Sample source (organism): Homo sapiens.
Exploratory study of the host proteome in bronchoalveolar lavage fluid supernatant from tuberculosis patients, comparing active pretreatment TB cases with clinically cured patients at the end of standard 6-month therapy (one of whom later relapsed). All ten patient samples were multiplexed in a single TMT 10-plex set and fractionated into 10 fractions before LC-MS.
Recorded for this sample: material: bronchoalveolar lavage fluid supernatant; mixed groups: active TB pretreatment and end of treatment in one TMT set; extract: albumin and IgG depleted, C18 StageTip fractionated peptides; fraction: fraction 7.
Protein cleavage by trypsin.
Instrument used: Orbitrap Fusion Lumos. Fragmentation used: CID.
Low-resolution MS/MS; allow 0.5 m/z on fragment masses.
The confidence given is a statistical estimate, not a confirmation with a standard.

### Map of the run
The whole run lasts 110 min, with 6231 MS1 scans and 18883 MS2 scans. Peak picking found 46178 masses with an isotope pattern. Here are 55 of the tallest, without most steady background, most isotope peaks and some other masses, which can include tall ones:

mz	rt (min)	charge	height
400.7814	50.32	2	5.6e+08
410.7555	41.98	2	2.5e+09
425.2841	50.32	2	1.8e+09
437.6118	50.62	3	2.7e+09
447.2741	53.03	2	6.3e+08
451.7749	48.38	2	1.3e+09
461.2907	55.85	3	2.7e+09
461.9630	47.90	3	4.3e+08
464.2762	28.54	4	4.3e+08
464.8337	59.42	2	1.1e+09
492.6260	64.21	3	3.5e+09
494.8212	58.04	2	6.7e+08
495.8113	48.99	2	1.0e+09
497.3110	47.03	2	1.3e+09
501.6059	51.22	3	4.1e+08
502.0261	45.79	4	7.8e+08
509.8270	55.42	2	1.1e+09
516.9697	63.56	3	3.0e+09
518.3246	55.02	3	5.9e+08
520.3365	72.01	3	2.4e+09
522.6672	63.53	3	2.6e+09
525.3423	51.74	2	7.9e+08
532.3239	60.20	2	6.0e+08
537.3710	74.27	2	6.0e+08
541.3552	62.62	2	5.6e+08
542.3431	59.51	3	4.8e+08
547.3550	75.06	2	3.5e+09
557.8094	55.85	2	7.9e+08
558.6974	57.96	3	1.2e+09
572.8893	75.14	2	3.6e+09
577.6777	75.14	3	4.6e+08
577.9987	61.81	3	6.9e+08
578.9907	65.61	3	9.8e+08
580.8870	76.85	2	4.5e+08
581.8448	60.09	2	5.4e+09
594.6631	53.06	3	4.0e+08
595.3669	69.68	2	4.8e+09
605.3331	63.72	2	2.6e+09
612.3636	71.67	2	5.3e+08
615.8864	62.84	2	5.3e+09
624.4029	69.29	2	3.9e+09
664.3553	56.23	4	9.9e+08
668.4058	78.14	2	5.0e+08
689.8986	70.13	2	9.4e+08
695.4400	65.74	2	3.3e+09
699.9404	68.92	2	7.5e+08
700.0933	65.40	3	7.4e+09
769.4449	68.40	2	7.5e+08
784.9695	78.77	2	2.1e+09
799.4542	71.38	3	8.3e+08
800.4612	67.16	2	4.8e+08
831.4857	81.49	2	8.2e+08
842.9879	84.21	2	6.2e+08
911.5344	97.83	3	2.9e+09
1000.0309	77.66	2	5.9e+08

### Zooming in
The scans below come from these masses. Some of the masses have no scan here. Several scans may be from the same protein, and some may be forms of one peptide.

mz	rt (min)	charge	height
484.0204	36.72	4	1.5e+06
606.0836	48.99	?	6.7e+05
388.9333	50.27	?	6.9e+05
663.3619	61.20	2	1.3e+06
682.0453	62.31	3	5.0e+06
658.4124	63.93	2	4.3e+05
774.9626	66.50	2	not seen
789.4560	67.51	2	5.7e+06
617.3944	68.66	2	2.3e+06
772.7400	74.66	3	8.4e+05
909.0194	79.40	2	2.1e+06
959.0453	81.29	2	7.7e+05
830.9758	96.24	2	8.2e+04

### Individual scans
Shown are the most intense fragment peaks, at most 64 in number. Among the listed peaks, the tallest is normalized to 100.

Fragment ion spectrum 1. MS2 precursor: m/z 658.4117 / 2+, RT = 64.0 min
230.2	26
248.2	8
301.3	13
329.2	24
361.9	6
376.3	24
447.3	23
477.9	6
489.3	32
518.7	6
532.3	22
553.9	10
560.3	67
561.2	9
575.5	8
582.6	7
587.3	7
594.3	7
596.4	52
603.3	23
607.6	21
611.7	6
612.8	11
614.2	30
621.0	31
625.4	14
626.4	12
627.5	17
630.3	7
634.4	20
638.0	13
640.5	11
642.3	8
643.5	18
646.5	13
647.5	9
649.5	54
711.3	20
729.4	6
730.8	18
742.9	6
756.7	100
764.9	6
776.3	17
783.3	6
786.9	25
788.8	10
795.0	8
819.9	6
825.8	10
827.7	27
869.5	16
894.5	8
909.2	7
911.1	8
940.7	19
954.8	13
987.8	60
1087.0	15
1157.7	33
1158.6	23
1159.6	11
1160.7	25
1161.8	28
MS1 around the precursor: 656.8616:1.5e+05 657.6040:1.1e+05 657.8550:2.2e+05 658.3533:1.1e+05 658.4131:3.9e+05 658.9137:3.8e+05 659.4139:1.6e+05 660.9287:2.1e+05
Fragment assignments:
m/z 301.3: a1
m/z 329.2: b1
m/z 376.3: y1
m/z 447.3: y2
m/z 489.3: b2
m/z 532.3: a3
m/z 560.3: b3 or y3
m/z 649.5: precursor-H2O^2
m/z 756.7: y5
m/z 827.7: y6
m/z 869.5: b6
m/z 940.7: b7
m/z 987.8: y7
Candidate: (tmt)-VC(cam)APVLAK(tmt) - confident

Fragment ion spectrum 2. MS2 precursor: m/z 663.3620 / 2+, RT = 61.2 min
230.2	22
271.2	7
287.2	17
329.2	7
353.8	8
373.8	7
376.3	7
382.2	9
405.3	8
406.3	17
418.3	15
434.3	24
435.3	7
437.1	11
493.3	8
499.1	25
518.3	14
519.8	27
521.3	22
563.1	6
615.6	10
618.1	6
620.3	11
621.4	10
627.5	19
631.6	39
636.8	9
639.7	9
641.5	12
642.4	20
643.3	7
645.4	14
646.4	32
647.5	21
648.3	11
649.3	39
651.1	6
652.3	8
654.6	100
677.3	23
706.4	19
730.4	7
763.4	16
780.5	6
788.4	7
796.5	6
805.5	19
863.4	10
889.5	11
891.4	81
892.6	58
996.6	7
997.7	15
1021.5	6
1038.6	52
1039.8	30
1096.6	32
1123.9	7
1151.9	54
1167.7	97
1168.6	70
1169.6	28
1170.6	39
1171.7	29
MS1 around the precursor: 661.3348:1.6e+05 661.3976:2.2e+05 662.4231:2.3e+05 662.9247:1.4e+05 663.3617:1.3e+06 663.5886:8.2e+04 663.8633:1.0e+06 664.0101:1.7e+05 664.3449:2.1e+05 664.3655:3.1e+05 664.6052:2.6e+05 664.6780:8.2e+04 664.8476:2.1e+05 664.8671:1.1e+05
Fragment assignments:
m/z 271.2: y2-NH3
m/z 287.2: b1
m/z 406.3: a2
m/z 418.3: y3-NH3
m/z 434.3: b2
m/z 493.3: a3
m/z 521.3: b3
m/z 620.3: y5
m/z 649.3: b4
m/z 654.6: precursor-H2O^2
m/z 677.3: y6
m/z 706.4: b5
m/z 763.4: b6
m/z 788.4: y7-NH3
m/z 805.5: y7
m/z 891.4: b7
m/z 1038.6: b8
m/z 1039.8: b8 M+1
m/z 1151.9: b9
Candidate: (tmt)-GFSQGGQFLR - confident

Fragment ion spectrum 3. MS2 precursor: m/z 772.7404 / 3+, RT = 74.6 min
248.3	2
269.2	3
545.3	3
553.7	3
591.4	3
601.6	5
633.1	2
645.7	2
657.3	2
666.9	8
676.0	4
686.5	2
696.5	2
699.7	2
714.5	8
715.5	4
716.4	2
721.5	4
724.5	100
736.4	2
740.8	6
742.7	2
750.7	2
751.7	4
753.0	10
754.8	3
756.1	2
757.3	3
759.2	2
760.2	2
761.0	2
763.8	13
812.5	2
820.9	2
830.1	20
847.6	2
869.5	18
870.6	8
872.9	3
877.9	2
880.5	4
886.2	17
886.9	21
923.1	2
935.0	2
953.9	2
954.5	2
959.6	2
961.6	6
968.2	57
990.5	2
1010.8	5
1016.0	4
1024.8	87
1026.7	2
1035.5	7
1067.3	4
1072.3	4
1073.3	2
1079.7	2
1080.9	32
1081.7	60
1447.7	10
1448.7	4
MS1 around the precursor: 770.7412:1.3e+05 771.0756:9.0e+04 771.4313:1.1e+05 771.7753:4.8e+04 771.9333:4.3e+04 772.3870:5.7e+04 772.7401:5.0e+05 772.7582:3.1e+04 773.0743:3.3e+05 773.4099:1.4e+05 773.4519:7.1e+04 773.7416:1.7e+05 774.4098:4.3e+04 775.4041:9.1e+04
Fragment assignments: -
Candidate: unassigned

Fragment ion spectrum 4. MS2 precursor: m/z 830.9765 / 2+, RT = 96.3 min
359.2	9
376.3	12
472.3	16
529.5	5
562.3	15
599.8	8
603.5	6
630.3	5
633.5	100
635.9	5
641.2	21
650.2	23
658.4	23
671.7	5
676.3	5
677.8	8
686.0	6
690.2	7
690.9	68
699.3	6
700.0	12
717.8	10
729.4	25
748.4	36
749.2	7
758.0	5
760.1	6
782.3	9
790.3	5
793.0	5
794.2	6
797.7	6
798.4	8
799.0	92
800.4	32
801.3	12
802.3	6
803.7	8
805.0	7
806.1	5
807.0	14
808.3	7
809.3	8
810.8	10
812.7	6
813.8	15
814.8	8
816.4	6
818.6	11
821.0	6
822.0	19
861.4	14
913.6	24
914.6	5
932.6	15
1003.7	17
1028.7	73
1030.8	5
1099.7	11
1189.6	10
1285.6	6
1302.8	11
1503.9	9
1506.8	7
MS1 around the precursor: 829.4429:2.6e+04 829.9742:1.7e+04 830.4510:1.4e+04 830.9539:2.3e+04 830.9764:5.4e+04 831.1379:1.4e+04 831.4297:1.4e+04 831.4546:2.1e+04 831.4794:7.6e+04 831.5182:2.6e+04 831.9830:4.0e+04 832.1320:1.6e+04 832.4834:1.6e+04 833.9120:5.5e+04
Fragment assignments:
m/z 359.2: b1
m/z 376.3: y1
m/z 472.3: b2
m/z 562.3: y2
m/z 630.3: a3
m/z 633.5: y3
m/z 658.4: b3
m/z 729.4: b4
m/z 748.4: y4
m/z 800.4: b5
m/z 801.3: b5 M+1
m/z 822.0: precursor-H2O^2
m/z 861.4: y5
m/z 913.6: b6
m/z 932.6: y6
m/z 1003.7: y7
m/z 1028.7: b7
m/z 1099.7: b8
m/z 1189.6: y8
m/z 1285.6: b9
m/z 1302.8: y9
Candidate: (tmt)-ELWAALN(deam)AWK(tmt) - confident

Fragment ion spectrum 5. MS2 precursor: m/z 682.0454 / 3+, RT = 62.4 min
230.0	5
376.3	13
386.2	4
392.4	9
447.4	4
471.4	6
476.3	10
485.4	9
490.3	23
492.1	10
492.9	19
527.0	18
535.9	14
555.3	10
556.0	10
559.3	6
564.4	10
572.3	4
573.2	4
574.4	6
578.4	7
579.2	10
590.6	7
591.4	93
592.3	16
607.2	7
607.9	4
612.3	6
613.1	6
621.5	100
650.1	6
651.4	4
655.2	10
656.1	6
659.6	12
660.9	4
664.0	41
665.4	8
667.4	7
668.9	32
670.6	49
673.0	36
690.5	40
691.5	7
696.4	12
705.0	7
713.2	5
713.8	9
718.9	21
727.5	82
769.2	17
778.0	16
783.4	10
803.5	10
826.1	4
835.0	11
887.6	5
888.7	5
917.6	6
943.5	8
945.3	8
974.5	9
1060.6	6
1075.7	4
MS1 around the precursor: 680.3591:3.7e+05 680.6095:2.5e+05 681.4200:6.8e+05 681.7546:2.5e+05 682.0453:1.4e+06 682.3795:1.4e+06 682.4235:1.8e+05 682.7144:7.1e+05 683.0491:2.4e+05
Fragment assignments:
m/z 376.3: y1
m/z 392.4: b5^2
m/z 485.4: b6^2
m/z 490.3: y2
m/z 527.0: b7-H2O^2
m/z 535.9: b7^2
m/z 555.3: b8-H2O^2
m/z 559.3: b3
m/z 564.4: b8^2
m/z 574.4: y3-NH3
m/z 591.4: y3
m/z 592.3: y3 M+1
m/z 612.3: b9-H2O^2
m/z 621.5: b9^2
m/z 668.9: b10-H2O^2
m/z 690.5: y4
m/z 691.5: y4 M+1
m/z 696.4: b4
m/z 727.5: b11^2
m/z 778.0: b12^2 or y12-H2O^2
m/z 783.4: b5
m/z 803.5: y5
m/z 826.1: b13-H2O^2
m/z 835.0: b13^2
m/z 917.6: y6
m/z 974.5: y7
m/z 1075.7: y8
Candidate: (tmt)-EISHSWTGNLVTNK(tmt) - confident

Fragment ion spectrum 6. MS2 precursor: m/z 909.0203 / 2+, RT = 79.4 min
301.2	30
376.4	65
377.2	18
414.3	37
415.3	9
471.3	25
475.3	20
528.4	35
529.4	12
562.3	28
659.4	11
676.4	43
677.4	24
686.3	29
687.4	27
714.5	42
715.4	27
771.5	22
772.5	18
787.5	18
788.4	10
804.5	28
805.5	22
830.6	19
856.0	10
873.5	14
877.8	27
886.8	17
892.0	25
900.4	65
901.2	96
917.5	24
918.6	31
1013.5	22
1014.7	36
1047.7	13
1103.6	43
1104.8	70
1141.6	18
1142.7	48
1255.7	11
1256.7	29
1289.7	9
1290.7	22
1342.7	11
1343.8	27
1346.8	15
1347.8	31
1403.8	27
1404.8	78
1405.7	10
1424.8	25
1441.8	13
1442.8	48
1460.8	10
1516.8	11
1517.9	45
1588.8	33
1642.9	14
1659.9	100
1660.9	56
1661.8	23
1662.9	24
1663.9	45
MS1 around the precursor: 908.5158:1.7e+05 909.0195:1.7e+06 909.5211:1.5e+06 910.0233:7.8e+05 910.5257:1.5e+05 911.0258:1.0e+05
Fragment assignments:
m/z 301.2: b1
m/z 376.4: y1
m/z 377.2: y1 M+1
m/z 414.3: b2
m/z 415.3: b2 M+1
m/z 471.3: b3
m/z 475.3: y2
m/z 528.4: b4
m/z 529.4: b4 M+1
m/z 562.3: y3
m/z 659.4: y4-NH3
m/z 676.4: y4
m/z 677.4: y4 M+1
m/z 714.5: b5
m/z 771.5: b6
m/z 787.5: y5-NH3
m/z 788.4: y5-NH3 M+1
m/z 804.5: y5
m/z 900.4: precursor-H2O^2
m/z 917.5: y6
m/z 1013.5: b8
m/z 1103.6: y8
m/z 1141.6: b9
m/z 1255.7: b10
m/z 1289.7: y9
m/z 1342.7: b11
m/z 1346.8: y10
m/z 1403.8: y11
m/z 1424.8: b12-NH3
m/z 1441.8: b12
m/z 1516.8: y12
Candidate: (tmt)-ALGGWGELQNSVK(tmt) - confident

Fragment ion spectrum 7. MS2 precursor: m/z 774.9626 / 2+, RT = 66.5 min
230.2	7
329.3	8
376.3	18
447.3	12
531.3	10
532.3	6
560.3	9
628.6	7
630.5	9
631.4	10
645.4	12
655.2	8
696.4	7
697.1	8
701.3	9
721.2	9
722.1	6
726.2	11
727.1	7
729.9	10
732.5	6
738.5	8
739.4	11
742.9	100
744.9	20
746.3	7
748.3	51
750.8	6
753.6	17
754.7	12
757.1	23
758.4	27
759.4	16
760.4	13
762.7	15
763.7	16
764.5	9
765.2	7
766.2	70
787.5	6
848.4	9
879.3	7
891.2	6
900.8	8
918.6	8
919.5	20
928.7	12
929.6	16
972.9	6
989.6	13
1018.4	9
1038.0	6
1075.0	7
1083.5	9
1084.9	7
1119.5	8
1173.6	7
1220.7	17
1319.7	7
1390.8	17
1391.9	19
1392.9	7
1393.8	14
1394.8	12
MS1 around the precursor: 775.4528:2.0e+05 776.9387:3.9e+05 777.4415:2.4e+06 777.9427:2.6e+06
Fragment assignments:
m/z 329.3: b1
m/z 376.3: y1
m/z 447.3: y2
m/z 531.3: b3
m/z 560.3: y3 or y8^2
m/z 630.5: b4
m/z 631.4: y4
m/z 766.2: precursor-H2O^2
m/z 918.6: b6
m/z 919.5: y6
m/z 989.6: b7
m/z 1119.5: y8
m/z 1173.6: b9
m/z 1220.7: y9
Candidate: (tmt)-VTTVC(cam)QALAK(tmt) - confident

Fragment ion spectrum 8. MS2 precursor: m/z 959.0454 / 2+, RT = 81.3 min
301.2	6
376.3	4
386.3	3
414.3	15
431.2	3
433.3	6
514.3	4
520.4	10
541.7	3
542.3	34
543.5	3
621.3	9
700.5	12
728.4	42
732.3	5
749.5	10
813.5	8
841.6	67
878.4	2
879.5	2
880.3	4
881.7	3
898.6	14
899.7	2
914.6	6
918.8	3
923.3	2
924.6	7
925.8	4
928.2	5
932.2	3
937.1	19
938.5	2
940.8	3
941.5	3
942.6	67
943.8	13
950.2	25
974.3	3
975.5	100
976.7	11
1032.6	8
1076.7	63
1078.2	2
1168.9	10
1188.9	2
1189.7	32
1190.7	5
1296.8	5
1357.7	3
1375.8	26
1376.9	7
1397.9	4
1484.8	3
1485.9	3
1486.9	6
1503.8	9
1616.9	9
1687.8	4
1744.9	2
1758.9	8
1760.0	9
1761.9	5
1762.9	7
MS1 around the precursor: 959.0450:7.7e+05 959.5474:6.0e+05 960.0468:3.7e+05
Fragment assignments:
m/z 301.2: b1
m/z 376.3: y1
m/z 386.3: a2
m/z 414.3: b2
m/z 433.3: y2
m/z 514.3: a3
m/z 520.4: y3
m/z 542.3: b3
m/z 543.5: b3 M+1
m/z 621.3: y4
m/z 700.5: a4
m/z 728.4: b4
m/z 732.3: y5-NH3
m/z 749.5: y5
m/z 813.5: a5
m/z 841.6: b5
m/z 878.4: y6
m/z 914.6: a6
m/z 924.6: b6-H2O
m/z 925.8: b6-H2O M+1
m/z 942.6: b6
m/z 943.8: b6 M+1
m/z 950.2: precursor-H2O^2
m/z 975.5: y7
m/z 976.7: y7 M+1
m/z 1076.7: y8
m/z 1189.7: y9
m/z 1190.7: y9 M+1
m/z 1296.8: b9
m/z 1357.7: y10-H2O
m/z 1375.8: y10
m/z 1376.9: y10 M+1
m/z 1397.9: b10
m/z 1484.8: b11
m/z 1503.8: y11
m/z 1616.9: y12
Candidate: (tmt)-ALQWLTPEQTSGK(tmt) - confident

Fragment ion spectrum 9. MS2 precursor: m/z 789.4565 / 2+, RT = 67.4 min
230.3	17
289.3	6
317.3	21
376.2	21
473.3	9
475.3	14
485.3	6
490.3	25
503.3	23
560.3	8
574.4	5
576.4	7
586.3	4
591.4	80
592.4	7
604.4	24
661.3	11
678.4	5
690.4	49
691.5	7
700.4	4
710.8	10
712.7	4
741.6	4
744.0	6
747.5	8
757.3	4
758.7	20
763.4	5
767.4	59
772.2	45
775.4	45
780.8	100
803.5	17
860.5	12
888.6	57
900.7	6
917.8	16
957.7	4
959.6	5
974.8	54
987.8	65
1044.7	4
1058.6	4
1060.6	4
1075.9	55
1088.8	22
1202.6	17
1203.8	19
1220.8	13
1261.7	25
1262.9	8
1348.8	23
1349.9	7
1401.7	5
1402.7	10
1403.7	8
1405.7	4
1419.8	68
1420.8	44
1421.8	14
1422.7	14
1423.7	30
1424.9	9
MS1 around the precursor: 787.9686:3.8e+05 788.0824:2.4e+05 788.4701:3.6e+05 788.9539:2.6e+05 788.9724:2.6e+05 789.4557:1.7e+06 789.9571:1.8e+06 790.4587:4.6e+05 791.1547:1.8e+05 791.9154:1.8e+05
Compared with scan 5, the neutral mass is about 466.22 Da lighter. The peaks in common include scan 5's y1, y2, y3, y4, y5, y6, y7 and y8. Moved by the same mass: that scan's b5 to 317.3 (b1 here).
Fragment assignments:
m/z 289.3: a1
m/z 317.3: b1
m/z 376.2: y1
m/z 473.3: y2-NH3
m/z 475.3: a2
m/z 485.3: b2-H2O
m/z 490.3: y2
m/z 503.3: b2
m/z 574.4: y3-NH3
m/z 576.4: a3
m/z 586.3: b3-H2O
m/z 591.4: y3
m/z 592.4: y3 M+1
m/z 604.4: b3
m/z 661.3: b4
m/z 690.4: y4
m/z 691.5: y4 M+1
m/z 747.5: a5
m/z 757.3: b5-H2O
m/z 775.4: b5
m/z 780.8: precursor-H2O^2
m/z 803.5: y5
m/z 860.5: a6
m/z 888.6: b6
m/z 900.7: y6-NH3
m/z 917.8: y6
m/z 957.7: y7-NH3
m/z 959.6: a7
m/z 974.8: y7
m/z 987.8: b7
m/z 1058.6: y8-NH3
m/z 1060.6: a8
m/z 1075.9: y8
m/z 1202.6: b9
m/z 1261.7: y9
m/z 1262.9: y9 M+1
Candidate: (tmt)-SWTGNLVTNK(tmt) - confident

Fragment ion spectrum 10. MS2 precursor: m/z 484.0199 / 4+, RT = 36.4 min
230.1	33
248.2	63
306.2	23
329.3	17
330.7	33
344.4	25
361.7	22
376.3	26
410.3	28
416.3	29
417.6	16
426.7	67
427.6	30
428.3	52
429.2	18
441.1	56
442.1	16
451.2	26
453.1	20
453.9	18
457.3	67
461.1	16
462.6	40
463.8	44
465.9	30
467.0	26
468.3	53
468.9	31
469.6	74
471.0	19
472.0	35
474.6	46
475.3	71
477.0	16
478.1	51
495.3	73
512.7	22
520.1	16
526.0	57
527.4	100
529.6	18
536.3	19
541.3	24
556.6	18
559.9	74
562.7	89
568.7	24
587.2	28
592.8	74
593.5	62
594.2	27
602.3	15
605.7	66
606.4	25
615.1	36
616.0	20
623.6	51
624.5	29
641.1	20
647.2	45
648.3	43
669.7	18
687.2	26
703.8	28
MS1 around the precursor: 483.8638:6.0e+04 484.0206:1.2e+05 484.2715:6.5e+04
Fragment assignments:
m/z 329.3: y3
m/z 457.3: y5
m/z 541.3: y11^2
m/z 615.1: y7
Candidate: (tmt)-AAHSRVHELSASGAPGR with an M+1 precursor - possible

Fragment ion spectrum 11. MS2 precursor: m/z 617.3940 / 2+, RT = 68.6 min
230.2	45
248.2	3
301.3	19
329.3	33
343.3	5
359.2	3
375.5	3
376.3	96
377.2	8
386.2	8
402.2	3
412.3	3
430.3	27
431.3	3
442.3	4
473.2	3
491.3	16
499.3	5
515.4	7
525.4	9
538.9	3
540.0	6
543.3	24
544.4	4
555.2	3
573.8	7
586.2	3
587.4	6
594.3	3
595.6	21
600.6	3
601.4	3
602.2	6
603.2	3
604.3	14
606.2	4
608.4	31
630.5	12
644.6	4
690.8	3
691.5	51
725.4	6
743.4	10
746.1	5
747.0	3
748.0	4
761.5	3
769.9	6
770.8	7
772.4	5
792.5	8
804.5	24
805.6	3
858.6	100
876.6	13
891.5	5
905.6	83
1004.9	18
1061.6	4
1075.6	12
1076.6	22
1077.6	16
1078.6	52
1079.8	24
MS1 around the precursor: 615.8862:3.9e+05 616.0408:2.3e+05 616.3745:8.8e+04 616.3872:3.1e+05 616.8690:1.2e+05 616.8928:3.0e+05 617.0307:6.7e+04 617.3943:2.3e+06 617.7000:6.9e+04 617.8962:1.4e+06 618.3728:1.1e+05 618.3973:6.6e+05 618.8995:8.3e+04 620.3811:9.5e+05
Fragment assignments:
m/z 301.3: a1
m/z 329.3: b1
m/z 359.2: y1-NH3
m/z 376.3: y1
m/z 377.2: y1 M+1
m/z 402.2: a2
m/z 412.3: b2-H2O
m/z 430.3: b2
m/z 431.3: b2 M+1
m/z 473.2: y2-H2O
m/z 491.3: y2
m/z 515.4: a3
m/z 525.4: b3-H2O
m/z 543.3: b3
m/z 544.4: b3 M+1
m/z 608.4: precursor-H2O^2
m/z 691.5: y4
m/z 725.4: b5-H2O
m/z 743.4: b5
m/z 804.5: y5
m/z 805.6: y5 M+1
m/z 858.6: b6
m/z 905.6: y6
Candidate: (tmt)-VTLTVDK(tmt) - probable

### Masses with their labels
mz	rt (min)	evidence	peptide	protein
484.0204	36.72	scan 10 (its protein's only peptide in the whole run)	(tmt)-AAHSRVHELSASGAPGR with an M+1 precursor (only a guess)	KIF26A, if the peptide is right (rests on one peptide)
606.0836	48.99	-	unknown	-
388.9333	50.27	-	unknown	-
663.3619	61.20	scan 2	(tmt)-GFSQGGQFLR	PPT1
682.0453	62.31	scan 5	(tmt)-EISHSWTGNLVTNK(tmt)	LTA4H
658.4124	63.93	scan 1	(tmt)-VC(cam)APVLAK(tmt)	COL6A3
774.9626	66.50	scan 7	(tmt)-VTTVC(cam)QALAK(tmt)	PPT1
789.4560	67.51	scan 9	(tmt)-SWTGNLVTNK(tmt)	LTA4H
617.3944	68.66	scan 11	(tmt)-VTLTVDK(tmt)	-
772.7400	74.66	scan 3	unknown	-
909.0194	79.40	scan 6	(tmt)-ALGGWGELQNSVK(tmt)	LTA4H
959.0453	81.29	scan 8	(tmt)-ALQWLTPEQTSGK(tmt)	LTA4H
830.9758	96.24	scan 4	(tmt)-ELWAALN(deam)AWK(tmt)	GCA

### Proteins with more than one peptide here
- Scans 2 and 7: 2 peptides of Palmitoyl-protein thioesterase 1 (PPT1, P50897). These scans cover residues 92-101 and 113-122 of its 306 residues.
- Scans 5, 6, 8 and 9: 4 peptides of Leukotriene A-4 hydrolase (LTA4H, P09960). These scans cover residues 115-127, 297-310 and 343-355 of its 611 residues.